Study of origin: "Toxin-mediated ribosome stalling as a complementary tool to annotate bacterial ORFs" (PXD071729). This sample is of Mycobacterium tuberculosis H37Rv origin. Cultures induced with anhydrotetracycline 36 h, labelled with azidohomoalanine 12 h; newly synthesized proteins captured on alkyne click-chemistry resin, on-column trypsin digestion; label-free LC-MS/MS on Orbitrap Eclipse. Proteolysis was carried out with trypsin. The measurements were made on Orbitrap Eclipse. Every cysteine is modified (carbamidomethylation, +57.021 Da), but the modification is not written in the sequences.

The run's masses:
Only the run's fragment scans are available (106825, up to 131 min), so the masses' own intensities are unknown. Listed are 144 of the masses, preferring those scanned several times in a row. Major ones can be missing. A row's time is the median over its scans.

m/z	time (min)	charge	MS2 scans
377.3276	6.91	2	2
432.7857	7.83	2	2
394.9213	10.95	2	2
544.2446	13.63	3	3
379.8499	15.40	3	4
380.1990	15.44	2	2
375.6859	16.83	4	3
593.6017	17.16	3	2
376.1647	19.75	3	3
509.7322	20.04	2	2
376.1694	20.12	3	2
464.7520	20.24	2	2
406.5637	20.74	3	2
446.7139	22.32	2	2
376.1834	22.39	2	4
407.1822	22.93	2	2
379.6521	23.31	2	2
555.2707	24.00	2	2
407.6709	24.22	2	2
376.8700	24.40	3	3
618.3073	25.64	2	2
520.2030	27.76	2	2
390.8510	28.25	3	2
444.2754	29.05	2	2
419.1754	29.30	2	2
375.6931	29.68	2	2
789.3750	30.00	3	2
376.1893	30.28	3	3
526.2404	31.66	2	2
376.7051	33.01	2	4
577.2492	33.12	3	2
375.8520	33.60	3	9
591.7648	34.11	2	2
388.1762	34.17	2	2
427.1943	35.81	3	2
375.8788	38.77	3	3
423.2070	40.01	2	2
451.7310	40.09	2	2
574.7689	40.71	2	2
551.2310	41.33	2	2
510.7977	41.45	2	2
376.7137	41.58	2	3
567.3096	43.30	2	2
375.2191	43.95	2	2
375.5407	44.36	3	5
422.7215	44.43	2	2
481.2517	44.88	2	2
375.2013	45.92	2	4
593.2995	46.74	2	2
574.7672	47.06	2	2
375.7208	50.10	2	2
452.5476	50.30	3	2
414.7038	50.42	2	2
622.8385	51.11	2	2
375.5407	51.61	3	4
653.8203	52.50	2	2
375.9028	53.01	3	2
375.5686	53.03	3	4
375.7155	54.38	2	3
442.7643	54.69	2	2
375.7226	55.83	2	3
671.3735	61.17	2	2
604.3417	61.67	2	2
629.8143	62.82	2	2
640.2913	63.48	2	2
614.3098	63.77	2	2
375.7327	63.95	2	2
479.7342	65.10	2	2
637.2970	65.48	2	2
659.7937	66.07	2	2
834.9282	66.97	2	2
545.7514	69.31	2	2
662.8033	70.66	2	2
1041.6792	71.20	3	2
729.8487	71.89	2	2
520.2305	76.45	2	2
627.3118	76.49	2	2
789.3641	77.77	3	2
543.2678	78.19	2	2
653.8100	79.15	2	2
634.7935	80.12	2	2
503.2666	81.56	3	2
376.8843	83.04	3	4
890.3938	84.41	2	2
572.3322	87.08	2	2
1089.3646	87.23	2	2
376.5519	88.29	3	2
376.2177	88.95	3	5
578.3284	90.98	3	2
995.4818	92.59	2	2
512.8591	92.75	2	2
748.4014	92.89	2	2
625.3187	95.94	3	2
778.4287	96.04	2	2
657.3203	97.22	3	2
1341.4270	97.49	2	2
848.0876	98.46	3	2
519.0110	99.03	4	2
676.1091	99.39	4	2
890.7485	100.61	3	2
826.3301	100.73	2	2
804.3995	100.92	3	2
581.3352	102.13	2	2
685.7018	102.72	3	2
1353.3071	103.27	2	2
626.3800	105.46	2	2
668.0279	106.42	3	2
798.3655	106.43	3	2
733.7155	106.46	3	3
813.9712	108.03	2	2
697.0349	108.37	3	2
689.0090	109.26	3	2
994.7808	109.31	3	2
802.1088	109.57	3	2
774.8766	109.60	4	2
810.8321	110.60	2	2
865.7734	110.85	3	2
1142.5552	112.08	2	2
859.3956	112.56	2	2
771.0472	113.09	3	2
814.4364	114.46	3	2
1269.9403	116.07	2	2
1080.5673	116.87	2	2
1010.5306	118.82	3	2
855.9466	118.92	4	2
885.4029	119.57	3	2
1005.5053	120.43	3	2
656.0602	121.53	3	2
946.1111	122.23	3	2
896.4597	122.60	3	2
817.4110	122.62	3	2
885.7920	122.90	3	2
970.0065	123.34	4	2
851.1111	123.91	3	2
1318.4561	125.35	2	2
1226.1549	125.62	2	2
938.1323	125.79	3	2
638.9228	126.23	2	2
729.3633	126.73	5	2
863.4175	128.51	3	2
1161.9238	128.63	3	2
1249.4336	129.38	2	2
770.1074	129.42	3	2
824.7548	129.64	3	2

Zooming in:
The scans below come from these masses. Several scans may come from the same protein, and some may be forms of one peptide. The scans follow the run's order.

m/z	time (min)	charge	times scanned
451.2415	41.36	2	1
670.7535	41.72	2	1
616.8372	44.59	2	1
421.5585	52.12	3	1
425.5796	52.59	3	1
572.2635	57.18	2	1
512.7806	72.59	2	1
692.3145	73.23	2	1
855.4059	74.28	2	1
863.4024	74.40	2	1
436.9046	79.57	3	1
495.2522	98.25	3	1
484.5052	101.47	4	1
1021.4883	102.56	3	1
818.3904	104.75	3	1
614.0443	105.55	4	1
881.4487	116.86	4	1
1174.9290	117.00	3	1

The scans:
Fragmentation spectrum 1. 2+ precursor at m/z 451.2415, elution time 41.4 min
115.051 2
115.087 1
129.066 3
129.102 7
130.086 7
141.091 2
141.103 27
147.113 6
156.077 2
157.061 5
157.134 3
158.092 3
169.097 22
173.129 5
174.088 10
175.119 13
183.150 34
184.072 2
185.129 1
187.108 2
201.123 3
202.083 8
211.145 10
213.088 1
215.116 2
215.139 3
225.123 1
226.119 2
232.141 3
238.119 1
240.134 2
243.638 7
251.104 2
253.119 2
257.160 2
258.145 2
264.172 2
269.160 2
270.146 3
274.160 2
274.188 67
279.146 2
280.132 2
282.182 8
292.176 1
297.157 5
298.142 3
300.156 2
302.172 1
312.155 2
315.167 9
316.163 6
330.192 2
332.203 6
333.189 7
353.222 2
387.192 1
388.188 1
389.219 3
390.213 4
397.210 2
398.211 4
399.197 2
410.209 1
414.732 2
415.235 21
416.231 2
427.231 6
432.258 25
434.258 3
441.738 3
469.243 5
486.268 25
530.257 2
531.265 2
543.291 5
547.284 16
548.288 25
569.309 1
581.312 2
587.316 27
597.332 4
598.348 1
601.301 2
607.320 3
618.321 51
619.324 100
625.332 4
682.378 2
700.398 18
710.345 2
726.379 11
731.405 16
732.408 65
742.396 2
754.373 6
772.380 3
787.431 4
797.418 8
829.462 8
Explained peaks:
158.092,y1-NH3
174.088,a2
175.119,y1
184.072,b2-H2O
202.083,b2
243.638,y4²⁺
257.160,y2-NH3
274.188,y2
297.157,b3-H2O
298.142,b3-NH3
302.172,SLT internal
312.155,PDV internal
315.167,b3
389.219,y3
469.243,y4-NH3
486.268,y4
569.309,y5-H2O
587.316,y5
700.398,y6
787.431,y7
Proposed peptide: NSLTPDVR (99%)
From: Adenosylhomocysteinase (ahcY, P9WGV3)

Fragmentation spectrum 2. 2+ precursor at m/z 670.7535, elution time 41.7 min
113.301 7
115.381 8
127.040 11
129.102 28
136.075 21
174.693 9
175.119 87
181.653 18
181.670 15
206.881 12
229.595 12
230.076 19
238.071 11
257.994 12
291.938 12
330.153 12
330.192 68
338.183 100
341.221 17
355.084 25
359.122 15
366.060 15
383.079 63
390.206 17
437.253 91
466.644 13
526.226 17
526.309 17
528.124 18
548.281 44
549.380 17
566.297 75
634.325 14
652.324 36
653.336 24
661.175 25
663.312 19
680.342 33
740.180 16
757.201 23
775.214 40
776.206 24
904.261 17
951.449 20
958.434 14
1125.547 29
Explained peaks:
136.075,Y immonium
175.119,y1
230.076,b2
338.183,y2
355.084,a3
359.122,DNE internal
366.060,b3-NH3
383.079,b3
437.253,y3
528.124,b4-H2O
548.281,y4-H2O
566.297,y4
661.175,b5
663.312,y5-NH3
680.342,y5
757.201,b6-H2O
775.214,b6
904.261,b7
958.434,y7
Proposed peptide: NDEYDNEVYR plus an aluminium ion in place of three protons (+23.958 Da), site not determined (90%)
From: Adenosylhomocysteinase (ahcY, P9WGV3)

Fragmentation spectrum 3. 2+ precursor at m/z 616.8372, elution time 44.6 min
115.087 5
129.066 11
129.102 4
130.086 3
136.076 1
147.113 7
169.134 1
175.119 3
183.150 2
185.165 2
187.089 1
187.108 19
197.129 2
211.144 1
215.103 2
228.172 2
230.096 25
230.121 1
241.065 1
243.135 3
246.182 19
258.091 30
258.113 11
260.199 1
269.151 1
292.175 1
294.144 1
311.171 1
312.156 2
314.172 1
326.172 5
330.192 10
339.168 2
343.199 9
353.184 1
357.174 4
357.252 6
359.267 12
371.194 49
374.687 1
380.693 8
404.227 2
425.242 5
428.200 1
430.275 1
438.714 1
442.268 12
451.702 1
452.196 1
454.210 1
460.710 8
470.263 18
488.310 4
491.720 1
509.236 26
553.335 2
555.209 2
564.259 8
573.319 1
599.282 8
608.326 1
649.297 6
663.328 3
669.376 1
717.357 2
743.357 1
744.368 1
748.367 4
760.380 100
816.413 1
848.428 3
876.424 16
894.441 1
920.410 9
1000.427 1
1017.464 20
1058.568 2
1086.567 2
Explained peaks:
129.102,y1-H2O
130.086,y1-NH3
136.076,Y immonium
147.113,y1
260.199,y2
357.252,y3
374.687,b6²⁺
438.714,b7²⁺
608.326,prec-NH3²⁺
649.297,b5
748.367,b6
848.428,a7
876.424,b7
1058.568,y9-H2O
1086.567,b9
Proposed peptide: REYAEVQPLK (90%)
From: Adenosylhomocysteinase (ahcY, P9WGV3)
Probably mixed in: DVPCPVCAGTR (2+), giving y1 175.119, b2 215.103, b3 312.156, y4 404.227, y5 564.259, y6 663.328, y7 760.380, y8 920.410, y9 1017.464

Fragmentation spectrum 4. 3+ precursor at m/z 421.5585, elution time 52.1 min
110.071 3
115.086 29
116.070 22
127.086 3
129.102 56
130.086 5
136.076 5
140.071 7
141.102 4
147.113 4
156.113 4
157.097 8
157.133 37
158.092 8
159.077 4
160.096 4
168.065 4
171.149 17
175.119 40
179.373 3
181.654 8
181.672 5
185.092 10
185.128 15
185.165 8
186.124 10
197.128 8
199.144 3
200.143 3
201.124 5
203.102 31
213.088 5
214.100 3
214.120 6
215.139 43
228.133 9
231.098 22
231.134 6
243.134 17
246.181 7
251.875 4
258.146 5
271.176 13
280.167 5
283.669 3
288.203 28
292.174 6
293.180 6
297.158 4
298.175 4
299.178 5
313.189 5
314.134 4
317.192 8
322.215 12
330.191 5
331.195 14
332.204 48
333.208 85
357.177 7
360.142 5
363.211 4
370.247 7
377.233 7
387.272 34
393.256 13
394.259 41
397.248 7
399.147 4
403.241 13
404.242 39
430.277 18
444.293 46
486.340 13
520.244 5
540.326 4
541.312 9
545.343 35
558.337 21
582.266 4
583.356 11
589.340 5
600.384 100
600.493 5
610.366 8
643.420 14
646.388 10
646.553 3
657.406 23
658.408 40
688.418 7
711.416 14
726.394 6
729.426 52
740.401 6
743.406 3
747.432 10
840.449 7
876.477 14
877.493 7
Explained peaks:
129.102,a2
157.097,b2
158.092,y1-NH3
175.119,y1
258.146,b3
271.176,y2-NH3
288.203,y2
360.142,TEE internal
370.247,y3-NH3
387.272,y3
444.293,y4
545.343,y5
646.388,y6
729.426,y7-H2O
747.432,y7
876.477,y8
Proposed peptide: GVTEETTTGVLR (99%)
From: Adenosylhomocysteinase (ahcY, P9WGV3)

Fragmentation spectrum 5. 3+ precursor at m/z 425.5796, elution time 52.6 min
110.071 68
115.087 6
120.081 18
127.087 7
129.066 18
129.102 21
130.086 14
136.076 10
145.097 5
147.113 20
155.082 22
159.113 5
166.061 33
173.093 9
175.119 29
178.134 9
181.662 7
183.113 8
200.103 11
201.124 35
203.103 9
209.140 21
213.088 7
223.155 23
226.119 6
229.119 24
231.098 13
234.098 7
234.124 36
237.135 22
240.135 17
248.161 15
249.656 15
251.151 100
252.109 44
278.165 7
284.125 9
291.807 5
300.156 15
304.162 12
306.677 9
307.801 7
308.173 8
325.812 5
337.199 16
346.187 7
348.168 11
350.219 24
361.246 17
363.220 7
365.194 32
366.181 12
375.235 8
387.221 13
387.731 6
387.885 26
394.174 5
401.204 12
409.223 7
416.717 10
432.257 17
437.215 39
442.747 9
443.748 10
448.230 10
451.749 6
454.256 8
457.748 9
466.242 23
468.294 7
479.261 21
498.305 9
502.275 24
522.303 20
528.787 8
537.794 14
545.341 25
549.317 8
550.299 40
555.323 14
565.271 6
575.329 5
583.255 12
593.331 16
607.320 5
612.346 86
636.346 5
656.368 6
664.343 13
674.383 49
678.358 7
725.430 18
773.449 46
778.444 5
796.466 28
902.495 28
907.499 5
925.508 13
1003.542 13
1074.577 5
Explained peaks:
110.071,H immonium
129.102,y1-H2O
130.086,y1-NH3
147.113,y1
223.155,a2
240.135,b4²⁺
248.161,y2
249.656,y4²⁺
251.151,b2
252.109,GGH internal
278.165,y5²⁺
300.156,VEA internal
306.677,y6²⁺
308.173,GHL internal
348.168,HVE-H2O internal
350.219,b3
361.246,y3
363.220,y7²⁺
365.194,LGGH internal
366.181,HVE internal
387.885,y11³⁺
409.223,GHLT internal
437.215,HVEA internal
454.256,y9-H2O²⁺
457.748,b9²⁺
479.261,b4
498.305,y4
522.303,a5
550.299,b5
555.323,y5
612.346,y6
725.430,y7
796.466,y8
907.499,y9-H2O
925.508,y9
Proposed peptide: IHVEALGGHLTK (99%)
From: Adenosylhomocysteinase (ahcY, P9WGV3)

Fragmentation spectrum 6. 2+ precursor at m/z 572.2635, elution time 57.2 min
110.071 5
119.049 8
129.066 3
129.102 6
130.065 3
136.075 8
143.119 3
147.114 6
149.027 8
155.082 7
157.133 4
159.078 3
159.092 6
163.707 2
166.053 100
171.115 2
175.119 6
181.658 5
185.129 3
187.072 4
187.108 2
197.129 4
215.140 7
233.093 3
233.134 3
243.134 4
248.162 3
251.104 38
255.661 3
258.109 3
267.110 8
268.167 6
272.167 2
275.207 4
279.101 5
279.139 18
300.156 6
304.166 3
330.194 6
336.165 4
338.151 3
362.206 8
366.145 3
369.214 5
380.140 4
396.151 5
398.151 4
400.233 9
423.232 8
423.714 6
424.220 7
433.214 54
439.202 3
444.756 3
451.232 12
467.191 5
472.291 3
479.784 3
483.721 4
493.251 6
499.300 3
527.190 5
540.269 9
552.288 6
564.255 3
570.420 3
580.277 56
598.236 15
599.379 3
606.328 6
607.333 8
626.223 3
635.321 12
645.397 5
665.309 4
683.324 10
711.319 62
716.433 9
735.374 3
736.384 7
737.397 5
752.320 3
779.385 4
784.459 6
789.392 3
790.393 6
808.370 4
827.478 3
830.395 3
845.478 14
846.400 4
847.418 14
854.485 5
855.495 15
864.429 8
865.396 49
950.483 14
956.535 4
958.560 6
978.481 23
Explained peaks:
110.071,H immonium
143.119,GL-CO internal
155.082,PG internal
157.133,a2
166.053,y1
171.115,GL internal
185.129,b2
215.140,y2-CH4SO
267.110,EH internal
268.167,PGL internal
279.139,y2
336.165,y3
338.151,AEH internal
369.214,y4-CH4SO
380.140,HEM-H2O internal
396.151,EHE internal
398.151,HEM internal
433.214,y4
451.232,b4
467.191,AEHE internal
540.269,prec-CH4SO²⁺
564.255,y5
580.277,b5
683.324,a6
711.319,b6
808.370,b7
865.396,b8
950.483,a9
978.481,b9
Proposed peptide: IAEHEMPGLM(ox) (99%)
From: Adenosylhomocysteinase (ahcY, P9WGV3)

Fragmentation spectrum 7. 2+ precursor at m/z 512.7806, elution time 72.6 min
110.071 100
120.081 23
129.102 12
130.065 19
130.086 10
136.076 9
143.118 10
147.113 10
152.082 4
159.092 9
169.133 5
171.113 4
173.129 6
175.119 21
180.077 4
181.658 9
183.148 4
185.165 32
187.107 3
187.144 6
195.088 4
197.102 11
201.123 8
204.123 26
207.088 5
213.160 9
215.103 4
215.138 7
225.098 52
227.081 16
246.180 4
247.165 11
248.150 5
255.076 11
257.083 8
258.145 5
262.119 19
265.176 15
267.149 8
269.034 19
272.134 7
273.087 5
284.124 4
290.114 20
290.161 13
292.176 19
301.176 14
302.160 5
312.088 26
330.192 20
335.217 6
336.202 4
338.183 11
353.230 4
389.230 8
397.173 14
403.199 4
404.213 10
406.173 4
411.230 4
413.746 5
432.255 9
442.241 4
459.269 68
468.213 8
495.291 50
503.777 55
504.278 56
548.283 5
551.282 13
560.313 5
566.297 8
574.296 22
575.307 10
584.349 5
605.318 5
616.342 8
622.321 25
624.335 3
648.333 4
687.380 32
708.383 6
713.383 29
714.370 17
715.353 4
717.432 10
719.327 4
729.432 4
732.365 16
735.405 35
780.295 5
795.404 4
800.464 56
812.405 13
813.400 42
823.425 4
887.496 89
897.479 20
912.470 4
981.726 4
Explained peaks:
110.071,H immonium
175.119,y1
197.102,a2
207.088,b2-H2O
225.098,b2
272.134,y2-NH3
338.183,b3
442.241,y4-NH3
459.269,y4
503.777,prec-H2O²⁺
504.278,prec-H2O²⁺ 13C
548.283,b5-H2O
566.297,b5
574.296,y5
687.380,y6
800.464,y7
887.496,y8
Proposed peptide: HSLIDGINR (99%)
From: Adenosylhomocysteinase (ahcY, P9WGV3)

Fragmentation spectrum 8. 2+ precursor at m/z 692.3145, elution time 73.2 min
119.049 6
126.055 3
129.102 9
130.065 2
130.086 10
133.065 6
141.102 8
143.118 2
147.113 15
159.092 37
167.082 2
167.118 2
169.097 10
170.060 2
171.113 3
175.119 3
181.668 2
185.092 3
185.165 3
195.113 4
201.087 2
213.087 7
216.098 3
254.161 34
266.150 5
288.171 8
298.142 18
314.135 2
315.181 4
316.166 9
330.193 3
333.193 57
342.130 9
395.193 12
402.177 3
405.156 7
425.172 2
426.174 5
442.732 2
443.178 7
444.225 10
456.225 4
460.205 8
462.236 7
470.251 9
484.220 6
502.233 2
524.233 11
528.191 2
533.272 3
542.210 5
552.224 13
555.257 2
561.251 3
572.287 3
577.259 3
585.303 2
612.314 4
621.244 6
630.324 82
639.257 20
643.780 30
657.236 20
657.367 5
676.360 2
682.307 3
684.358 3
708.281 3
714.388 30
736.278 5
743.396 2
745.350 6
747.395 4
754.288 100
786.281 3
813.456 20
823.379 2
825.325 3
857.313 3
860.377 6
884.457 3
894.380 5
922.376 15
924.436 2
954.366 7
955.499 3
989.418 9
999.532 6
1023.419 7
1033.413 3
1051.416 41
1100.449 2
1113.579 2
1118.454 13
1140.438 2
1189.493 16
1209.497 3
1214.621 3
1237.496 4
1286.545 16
Explained peaks:
129.102,y1-H2O
130.086,y1-NH3
141.102,PA-CO internal
147.113,y1
159.092,W immonium
167.118,a2
169.097,PA internal
185.092,DP-CO internal
195.113,b2
201.087,AE internal
213.087,DP internal
266.150,b3
298.142,PAE internal
315.181,y2-H2O
316.166,y2-NH3
333.193,y2
395.193,b4
444.225,y3-H2O
462.236,y3
484.220,PAEW internal
524.233,b5
533.272,y4
542.210,PAEED internal
612.314,y5-H2O
621.244,b6-H2O
630.324,y5
639.257,b6
643.780,y11²⁺
657.236,PAEEDD internal
736.278,b7-H2O
745.350,y6
754.288,b7
860.377,y7
894.380,a9
922.376,b9
989.418,y8
1023.419,a10
1033.413,b10-H2O
1051.416,b10
1100.449,y9-H2O
1118.454,y9
1189.493,y10
1209.497,a11
1237.496,b11
1286.545,y11
Proposed peptide: PPAEEDDPAEWK (90%)
From: Adenosylhomocysteinase (ahcY, P9WGV3)

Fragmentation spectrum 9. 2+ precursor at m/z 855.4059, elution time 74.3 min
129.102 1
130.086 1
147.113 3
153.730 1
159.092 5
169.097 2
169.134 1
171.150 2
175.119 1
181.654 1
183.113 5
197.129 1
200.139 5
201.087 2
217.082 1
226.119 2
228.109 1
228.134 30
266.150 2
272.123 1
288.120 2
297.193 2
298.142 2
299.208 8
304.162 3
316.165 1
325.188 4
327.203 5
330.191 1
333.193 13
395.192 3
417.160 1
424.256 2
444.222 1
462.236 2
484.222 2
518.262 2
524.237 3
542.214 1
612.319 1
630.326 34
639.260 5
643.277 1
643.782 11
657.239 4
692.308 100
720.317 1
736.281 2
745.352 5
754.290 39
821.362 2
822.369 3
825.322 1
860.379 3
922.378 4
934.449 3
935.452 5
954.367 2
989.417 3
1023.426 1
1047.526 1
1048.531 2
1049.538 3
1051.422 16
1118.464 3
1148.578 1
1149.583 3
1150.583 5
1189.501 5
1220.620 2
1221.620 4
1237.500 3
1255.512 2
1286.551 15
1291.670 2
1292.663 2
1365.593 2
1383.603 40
Against scan 8, this peptide measures about 326.18 Da heavier. Shared peaks include that scan's y5, y6, y7, y8, y9, y10, y11 and y11²⁺.
Explained peaks:
129.102,y1-H2O
130.086,y1-NH3
147.113,y1
159.092,W immonium
169.097,PA internal
169.134,VP-CO internal
197.129,VP internal
200.139,a3
201.087,AE internal
228.134,b3
266.150,PPA internal
298.142,PAE internal
299.208,a4
316.165,y2-NH3
327.203,b4
333.193,y2
395.192,PPAE internal
424.256,b5
444.222,y3-H2O
462.236,y3
484.222,PAEW internal
524.237,PPAEE internal
612.319,y5-H2O
630.326,y5
639.260,PPAEED internal
643.782,y11²⁺
657.239,PAEEDD internal
692.308,y12²⁺
745.352,y6
860.379,y7
989.417,y8
1118.464,y9
1189.501,y10
1286.551,y11
1365.593,y12-H2O
1383.603,y12
Proposed peptide: AGVVPPAEEDDPAEWK (99%)
From: Adenosylhomocysteinase (ahcY, P9WGV3)
Probably mixed in: TDAEAATLITSDVDER (2+), giving y1 175.119, b2 217.082, b3 288.120, y2 304.162, b4 417.160, y6 720.317, y7 821.362, y8 934.449, y9 1047.526, y10 1148.578

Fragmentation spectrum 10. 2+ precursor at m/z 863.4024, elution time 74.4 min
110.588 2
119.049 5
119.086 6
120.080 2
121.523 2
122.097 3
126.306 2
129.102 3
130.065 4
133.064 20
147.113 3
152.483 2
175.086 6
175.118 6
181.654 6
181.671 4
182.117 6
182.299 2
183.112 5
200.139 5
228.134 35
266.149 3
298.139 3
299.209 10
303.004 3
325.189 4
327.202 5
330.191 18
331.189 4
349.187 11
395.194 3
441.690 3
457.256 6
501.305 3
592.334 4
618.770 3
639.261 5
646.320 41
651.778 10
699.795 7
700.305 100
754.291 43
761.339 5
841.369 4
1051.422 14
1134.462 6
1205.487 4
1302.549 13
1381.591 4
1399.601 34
Compared with scan 9, this peptide measures about 15.99 Da heavier. Recurring here: scan 9's b3, b4 and y1. Moved by the same mass: scan 9's y2 to 349.187, y5 to 646.320, y6 to 761.339, y9 to 1134.462, y10 to 1205.487.
Explained peaks:
129.102,y1-H2O
147.113,y1
200.139,a3
228.134,b3
266.149,PPA internal
298.139,PAE internal
299.209,a4
327.202,b4
349.187,y2
395.194,PPAE internal
639.261,PPAEED internal
646.320,y5
651.778,y11²⁺
700.305,y12²⁺
761.339,y6
1134.462,y9
1205.487,y10
1302.549,y11
1381.591,y12-H2O
1399.601,y12
Proposed peptide: AGVVPPAEEDDPAEW(ox)K (75%); other (25%)
From: Adenosylhomocysteinase (ahcY, P9WGV3), if the peptide is right

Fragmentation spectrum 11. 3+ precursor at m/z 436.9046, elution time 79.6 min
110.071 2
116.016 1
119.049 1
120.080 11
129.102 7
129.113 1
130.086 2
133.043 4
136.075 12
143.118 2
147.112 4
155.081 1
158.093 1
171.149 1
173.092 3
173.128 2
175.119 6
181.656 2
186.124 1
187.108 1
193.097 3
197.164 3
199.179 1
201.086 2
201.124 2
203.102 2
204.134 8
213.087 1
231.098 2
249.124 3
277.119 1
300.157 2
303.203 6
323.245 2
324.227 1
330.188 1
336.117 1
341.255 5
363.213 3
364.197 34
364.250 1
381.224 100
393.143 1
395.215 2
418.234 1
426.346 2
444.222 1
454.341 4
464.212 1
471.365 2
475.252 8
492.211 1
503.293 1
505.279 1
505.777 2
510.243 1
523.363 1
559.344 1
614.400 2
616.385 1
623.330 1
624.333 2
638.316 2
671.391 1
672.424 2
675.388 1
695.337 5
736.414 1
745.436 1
Explained peaks:
129.102,y1-H2O
130.086,y1-NH3
133.043,C(cam) immonium
136.075,Y immonium
147.112,y1
186.124,y2-H2O
187.108,y2-NH3
204.134,y2
303.203,y3
323.245,b3-H2O
324.227,b3-NH3
336.117,YGD internal
341.255,b3
393.143,GYGD internal
418.234,y4
426.346,a4
454.341,b4
475.252,y5
638.316,y6
671.391,b6
695.337,y7
Proposed peptide: KVLICGYGDVGK (99%)
From: Adenosylhomocysteinase (ahcY, P9WGV3)

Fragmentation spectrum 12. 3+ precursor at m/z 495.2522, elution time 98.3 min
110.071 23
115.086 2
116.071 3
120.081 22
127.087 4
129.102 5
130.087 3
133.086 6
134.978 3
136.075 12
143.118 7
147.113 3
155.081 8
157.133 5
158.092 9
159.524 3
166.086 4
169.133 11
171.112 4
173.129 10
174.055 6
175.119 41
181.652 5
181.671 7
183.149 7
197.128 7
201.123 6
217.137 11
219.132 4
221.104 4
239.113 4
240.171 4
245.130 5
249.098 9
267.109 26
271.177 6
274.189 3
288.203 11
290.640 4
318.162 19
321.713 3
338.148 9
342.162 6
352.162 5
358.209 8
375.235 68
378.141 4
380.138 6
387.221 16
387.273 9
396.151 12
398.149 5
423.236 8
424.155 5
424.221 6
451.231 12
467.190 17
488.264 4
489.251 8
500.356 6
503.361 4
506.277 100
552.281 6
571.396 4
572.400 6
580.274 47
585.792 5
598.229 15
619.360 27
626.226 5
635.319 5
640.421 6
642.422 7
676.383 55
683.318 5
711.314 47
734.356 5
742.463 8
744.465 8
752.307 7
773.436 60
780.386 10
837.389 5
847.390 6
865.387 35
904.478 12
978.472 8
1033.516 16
Against scan 6, the neutral mass is about 340.22 Da heavier. Recurring here: that scan's b4, b5, b6, b8 and b9. Moved by the same mass: scan 6's y1 to 506.277 (y4 here), y2 to 619.360 (y5 here), y3 to 676.383 (y6 here), y4 to 773.436 (y7 here), y5 to 904.478 (y8 here).
Explained peaks:
110.071,H immonium
127.087,PG-CO internal
143.118,GL-CO internal
155.081,PG internal
157.133,a2
158.092,y1-NH3
171.112,GL internal
173.129,SL-CO internal
175.119,y1
201.123,SL internal
239.113,EH-CO internal
245.130,y4-NH3²⁺
249.098,EH-H2O internal
267.109,EH internal
271.177,y2-NH3
288.203,y2
290.640,b5²⁺
338.148,AEH internal
358.209,y3-NH3
375.235,y3
378.141,EHE-H2O internal
380.138,HEM-H2O internal
387.221,y7²⁺
396.151,EHE internal
398.149,HEM internal
423.236,a4
451.231,b4
467.190,AEHE internal
488.264,y4-H2O
489.251,prec-H2O³⁺
506.277,y4
552.281,a5
580.274,b5
585.792,y10²⁺
619.360,y5
676.383,y6
683.318,a6
711.314,b6
773.436,y7
837.389,a8
865.387,b8
904.478,y8
978.472,b9
1033.516,y9
Proposed peptide: IAEHEMPGLMSLR (99%)
From: Adenosylhomocysteinase (ahcY, P9WGV3)

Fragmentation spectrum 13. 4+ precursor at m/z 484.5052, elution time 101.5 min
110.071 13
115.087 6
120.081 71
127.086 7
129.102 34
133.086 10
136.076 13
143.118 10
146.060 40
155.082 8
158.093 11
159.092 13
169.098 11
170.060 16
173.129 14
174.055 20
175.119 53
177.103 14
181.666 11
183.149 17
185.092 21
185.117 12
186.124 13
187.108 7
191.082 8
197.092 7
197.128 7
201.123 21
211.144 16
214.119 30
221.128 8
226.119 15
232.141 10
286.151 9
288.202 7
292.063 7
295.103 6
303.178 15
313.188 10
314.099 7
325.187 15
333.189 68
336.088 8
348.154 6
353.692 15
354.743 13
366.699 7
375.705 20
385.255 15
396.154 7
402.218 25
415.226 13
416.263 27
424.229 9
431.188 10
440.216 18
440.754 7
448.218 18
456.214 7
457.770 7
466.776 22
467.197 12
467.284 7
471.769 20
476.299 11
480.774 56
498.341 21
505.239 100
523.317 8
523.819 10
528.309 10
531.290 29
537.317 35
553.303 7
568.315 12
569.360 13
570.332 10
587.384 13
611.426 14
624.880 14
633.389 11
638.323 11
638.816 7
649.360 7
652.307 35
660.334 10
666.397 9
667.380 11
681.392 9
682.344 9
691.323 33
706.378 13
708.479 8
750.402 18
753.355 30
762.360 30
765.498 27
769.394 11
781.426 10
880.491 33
Explained peaks:
120.081,F immonium
158.093,y1-NH3
159.092,W immonium
175.119,y1
186.124,a2
197.092,b2-NH3
214.119,b2
232.141,y2
313.188,b3
325.187,b6-NH3²⁺
333.189,y3
431.188,y4-NH3
440.216,PQVD internal
440.754,b8²⁺
448.218,y4
505.239,y5
553.303,PQVDL internal
652.307,y6
666.397,b6
753.355,y7
880.491,b8
Proposed peptide: VNVKPQVDLWTFGDTGR as its M+3 isotope (90%)
From: Adenosylhomocysteinase (ahcY, P9WGV3)

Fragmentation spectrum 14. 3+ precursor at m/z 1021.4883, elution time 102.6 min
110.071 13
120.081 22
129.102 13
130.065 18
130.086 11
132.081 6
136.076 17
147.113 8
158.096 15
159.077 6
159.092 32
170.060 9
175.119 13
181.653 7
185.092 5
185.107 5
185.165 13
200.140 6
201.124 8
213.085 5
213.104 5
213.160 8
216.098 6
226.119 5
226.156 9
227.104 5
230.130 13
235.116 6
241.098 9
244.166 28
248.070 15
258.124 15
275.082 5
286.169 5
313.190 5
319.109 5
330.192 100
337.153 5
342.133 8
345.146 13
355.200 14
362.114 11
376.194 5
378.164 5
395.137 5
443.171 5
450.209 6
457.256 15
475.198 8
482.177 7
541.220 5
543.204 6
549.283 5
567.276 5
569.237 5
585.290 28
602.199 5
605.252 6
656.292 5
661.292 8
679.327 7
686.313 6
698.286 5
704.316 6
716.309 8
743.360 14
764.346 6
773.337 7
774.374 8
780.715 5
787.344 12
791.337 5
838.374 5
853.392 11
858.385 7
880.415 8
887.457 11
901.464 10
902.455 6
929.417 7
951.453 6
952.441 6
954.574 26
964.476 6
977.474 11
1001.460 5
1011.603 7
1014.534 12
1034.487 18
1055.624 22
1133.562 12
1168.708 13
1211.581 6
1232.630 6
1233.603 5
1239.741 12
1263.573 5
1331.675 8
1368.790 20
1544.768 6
Explained peaks:
110.071,H immonium
120.081,F immonium
129.102,y1-H2O
130.086,y1-NH3
147.113,y1
159.092,W immonium
226.156,y2-H2O
230.130,a2
244.166,y2
258.124,b2
313.190,AAAV internal
319.109,ASC internal
355.200,y3-H2O
362.114,SCN internal
475.198,SCNI internal
567.276,y11²⁺
585.290,y5
602.199,b5-NH3
743.360,y7
880.415,y8
977.474,y9
1034.487,y10
1133.562,y11
1232.630,y12
Proposed peptide: WASCNIFSTQDHAAAAVVVGPHGTPDEPK (90%)
From: Adenosylhomocysteinase (ahcY, P9WGV3)

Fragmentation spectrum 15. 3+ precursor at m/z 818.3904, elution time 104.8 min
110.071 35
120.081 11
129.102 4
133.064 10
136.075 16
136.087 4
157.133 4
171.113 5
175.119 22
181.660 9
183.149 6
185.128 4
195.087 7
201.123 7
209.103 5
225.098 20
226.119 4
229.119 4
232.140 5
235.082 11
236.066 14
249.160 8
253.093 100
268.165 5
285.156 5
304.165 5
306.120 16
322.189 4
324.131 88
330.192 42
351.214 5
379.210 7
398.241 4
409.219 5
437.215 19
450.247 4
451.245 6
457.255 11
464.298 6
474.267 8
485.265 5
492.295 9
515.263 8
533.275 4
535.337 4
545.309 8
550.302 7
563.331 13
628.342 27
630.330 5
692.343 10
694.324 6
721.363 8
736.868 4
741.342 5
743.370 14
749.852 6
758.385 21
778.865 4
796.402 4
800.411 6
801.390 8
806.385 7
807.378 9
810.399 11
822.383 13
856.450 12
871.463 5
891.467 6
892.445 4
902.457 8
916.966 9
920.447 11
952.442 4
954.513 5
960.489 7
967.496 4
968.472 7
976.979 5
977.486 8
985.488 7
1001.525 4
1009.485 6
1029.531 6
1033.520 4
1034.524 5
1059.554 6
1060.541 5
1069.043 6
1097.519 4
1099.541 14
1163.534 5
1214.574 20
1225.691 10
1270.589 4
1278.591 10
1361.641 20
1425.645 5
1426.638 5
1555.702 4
Explained peaks:
110.071,H immonium
120.081,F immonium
157.133,AI-CO internal
175.119,y1
185.128,AI internal
195.087,GH internal
201.123,ID-CO internal
209.103,HA internal
225.098,a2
229.119,ID internal
235.082,b2-H2O
253.093,b2
285.156,LGN internal
304.165,y2
306.120,b3-H2O
322.189,HAI internal
324.131,b3
398.241,ILGN internal
409.219,b8-NH3²⁺
437.215,b4
474.267,y4
545.309,y5
550.302,b5
628.342,y6-CH4SO
692.343,y6
694.324,b13-NH3²⁺
721.363,b7
743.370,y7-CH4SO
807.378,y7
856.450,y8-CH4SO
891.467,b9
902.457,y8-H2O
920.447,y8
952.442,y17²⁺
1099.541,y10-CH4SO
1163.534,y10
1214.574,y11-CH4SO
1361.641,y12-CH4SO
1425.645,y12
1426.638,y12 13C
Proposed peptide: DHAILGNIGHFDNEIDM(ox)AGLER (99%)
From: Adenosylhomocysteinase (ahcY, P9WGV3)
Probably mixed in: LGAHLAPGTTVMHEGFVNYNAGTLGASM(ox)VEGR (4+), giving b2 171.113, y2 232.140, b4 379.210, b5 492.295, b6 563.331, y8 822.383

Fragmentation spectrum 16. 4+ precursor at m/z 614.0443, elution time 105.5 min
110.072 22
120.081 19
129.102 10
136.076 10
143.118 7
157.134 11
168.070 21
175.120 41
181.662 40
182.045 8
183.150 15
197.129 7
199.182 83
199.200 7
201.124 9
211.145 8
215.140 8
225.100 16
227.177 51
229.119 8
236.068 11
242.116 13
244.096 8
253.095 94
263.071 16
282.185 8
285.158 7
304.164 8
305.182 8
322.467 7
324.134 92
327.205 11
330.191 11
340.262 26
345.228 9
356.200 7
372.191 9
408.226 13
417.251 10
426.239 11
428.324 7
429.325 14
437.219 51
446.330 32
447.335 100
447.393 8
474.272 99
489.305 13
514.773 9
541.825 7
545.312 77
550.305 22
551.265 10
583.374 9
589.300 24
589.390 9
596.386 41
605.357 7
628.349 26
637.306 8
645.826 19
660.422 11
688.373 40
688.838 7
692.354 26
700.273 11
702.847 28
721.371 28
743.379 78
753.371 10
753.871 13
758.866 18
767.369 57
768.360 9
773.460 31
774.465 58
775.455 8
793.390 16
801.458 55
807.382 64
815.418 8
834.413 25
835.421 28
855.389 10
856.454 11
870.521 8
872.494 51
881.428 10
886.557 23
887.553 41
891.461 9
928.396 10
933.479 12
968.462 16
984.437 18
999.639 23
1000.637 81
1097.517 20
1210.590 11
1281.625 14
The same neutral mass as scan 15, in a different charge state. The peaks in common include that scan's b7, b9, y1, y2, y4, y5, y6 and y7.
Explained peaks:
110.072,H immonium
120.081,F immonium
175.120,y1
225.100,a2
253.095,b2
285.158,LGN internal
304.164,y2
324.134,b3
417.251,y3
437.219,b4
474.272,y4
514.773,b10²⁺
545.312,y5
550.305,b5
628.349,y6-CH4SO
637.306,b12-NH3²⁺
645.826,b12²⁺
692.354,y6
702.847,b13²⁺
721.371,b7
743.379,y7-CH4SO
758.866,b14-NH3²⁺
767.369,b14²⁺
807.382,y7
881.428,b16²⁺
891.461,b9
Proposed peptide: DHAILGNIGHFDNEIDM(ox)AGLER (99%)
From: Adenosylhomocysteinase (ahcY, P9WGV3)

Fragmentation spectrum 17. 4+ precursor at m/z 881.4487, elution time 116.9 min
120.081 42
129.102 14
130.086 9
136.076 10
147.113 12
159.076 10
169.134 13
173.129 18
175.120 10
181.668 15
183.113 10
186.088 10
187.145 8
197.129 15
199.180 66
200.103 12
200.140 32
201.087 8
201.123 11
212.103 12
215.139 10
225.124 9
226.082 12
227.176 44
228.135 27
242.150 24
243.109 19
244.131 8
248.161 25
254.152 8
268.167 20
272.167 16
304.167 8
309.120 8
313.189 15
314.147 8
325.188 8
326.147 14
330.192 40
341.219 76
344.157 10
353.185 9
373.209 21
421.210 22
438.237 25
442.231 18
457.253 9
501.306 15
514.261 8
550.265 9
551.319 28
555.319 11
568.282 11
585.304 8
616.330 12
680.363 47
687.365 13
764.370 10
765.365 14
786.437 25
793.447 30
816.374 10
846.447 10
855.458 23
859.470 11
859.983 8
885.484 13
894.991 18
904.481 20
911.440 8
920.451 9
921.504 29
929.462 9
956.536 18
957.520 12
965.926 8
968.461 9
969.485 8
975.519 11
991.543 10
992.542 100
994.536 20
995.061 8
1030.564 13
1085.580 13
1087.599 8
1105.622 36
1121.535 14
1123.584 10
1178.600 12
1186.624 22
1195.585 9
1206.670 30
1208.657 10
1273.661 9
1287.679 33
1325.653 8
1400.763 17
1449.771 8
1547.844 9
Explained peaks:
120.081,F immonium
129.102,y1-H2O
130.086,y1-NH3
147.113,y1
199.180,a2
227.176,b2
243.109,GNA internal
248.161,y2
313.189,IAQ internal
314.147,ANQ internal
326.147,NQT-H2O internal
341.219,b3
344.157,NQT internal
421.210,y3-NH3
438.237,y3
442.231,AQIE internal
551.319,y4
680.363,y5
793.447,y6
904.481,y7-NH3
921.504,y7
969.485,y17-NH3²⁺
975.519,y8-NH3
991.543,b10
992.542,y8
1105.622,y9
1206.670,y10
Proposed peptide: LLNLGNATGHPSFVM(ox)SNSFANQTIAQIELW(kyn)TK (40%); other (60%)
From: Adenosylhomocysteinase (ahcY, P9WGV3), if the peptide is right

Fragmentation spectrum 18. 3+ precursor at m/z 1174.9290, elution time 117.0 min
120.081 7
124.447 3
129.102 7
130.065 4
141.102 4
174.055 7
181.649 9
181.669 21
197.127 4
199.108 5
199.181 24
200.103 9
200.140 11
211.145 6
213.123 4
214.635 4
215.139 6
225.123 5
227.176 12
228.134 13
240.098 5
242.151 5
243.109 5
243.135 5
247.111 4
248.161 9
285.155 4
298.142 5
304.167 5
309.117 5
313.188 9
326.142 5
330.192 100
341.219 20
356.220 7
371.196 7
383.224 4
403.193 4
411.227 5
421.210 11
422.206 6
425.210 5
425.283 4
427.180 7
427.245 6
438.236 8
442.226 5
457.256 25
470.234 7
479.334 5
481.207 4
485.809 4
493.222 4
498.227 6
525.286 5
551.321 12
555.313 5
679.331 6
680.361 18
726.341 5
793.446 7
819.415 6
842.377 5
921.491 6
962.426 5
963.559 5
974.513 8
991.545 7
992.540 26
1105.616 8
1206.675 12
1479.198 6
Explained peaks:
120.081,F immonium
129.102,y1-H2O
199.181,a2
227.176,b2
243.109,GNA internal
248.161,y2
285.155,NLG internal
313.188,IAQ internal
341.219,b3
356.220,IEL internal
371.196,QIE internal
421.210,y3-NH3
438.236,y3
551.321,y4
680.361,y5
793.446,y6
819.415,b16-H2O²⁺
974.513,b10-NH3
991.545,b10
992.540,y8
1105.616,y9
1206.675,y10
Proposed peptide: LLNLGNATGHPSFVM(ox)SNSFANQTIAQIELW(kyn)TK (40%); other (60%)
From: Adenosylhomocysteinase (ahcY, P9WGV3), if the peptide is right

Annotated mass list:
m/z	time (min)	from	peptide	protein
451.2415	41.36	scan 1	NSLTPDVR	ahcY
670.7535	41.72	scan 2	NDEYDNEVYR with an aluminium ion in place of three protons (+23.958 Da) (unlocalised)	ahcY
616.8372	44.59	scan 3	REYAEVQPLK	ahcY
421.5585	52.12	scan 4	GVTEETTTGVLR	ahcY
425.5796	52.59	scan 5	IHVEALGGHLTK	ahcY
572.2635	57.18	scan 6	IAEHEMPGLM(ox)	ahcY
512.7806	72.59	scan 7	HSLIDGINR	ahcY
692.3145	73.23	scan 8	PPAEEDDPAEWK	ahcY
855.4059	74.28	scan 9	AGVVPPAEEDDPAEWK	ahcY
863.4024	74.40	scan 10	AGVVPPAEEDDPAEW(ox)K (uncertain)	ahcY, if the peptide is right
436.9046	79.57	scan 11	KVLICGYGDVGK	ahcY
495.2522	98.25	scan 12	IAEHEMPGLMSLR	ahcY
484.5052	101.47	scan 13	VNVKPQVDLWTFGDTGR as its M+3 isotope	ahcY
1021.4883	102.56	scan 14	WASCNIFSTQDHAAAAVVVGPHGTPDEPK	ahcY
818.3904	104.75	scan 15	DHAILGNIGHFDNEIDM(ox)AGLER	ahcY
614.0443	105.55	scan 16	DHAILGNIGHFDNEIDM(ox)AGLER	ahcY
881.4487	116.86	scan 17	LLNLGNATGHPSFVM(ox)SNSFANQTIAQIELW(kyn)TK (only a guess)	ahcY, if the peptide is right
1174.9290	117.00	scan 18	LLNLGNATGHPSFVM(ox)SNSFANQTIAQIELW(kyn)TK (only a guess)	ahcY, if the peptide is right

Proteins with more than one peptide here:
- Scans 1, 2, 3, 4, 5, 6, 7, 8, 9, 11, 12, 13, 14, 15 and 16: 14 peptides of Adenosylhomocysteinase (ahcY, P9WGV3). These scans cover residues 9-16, 38-60, 90-118, 173-188, 214-225, 259-267, 277-288, 354-375, 381-397, 439-448 and 460-471 of its 495 residues. Scans 10, 17 and 18 may belong here too.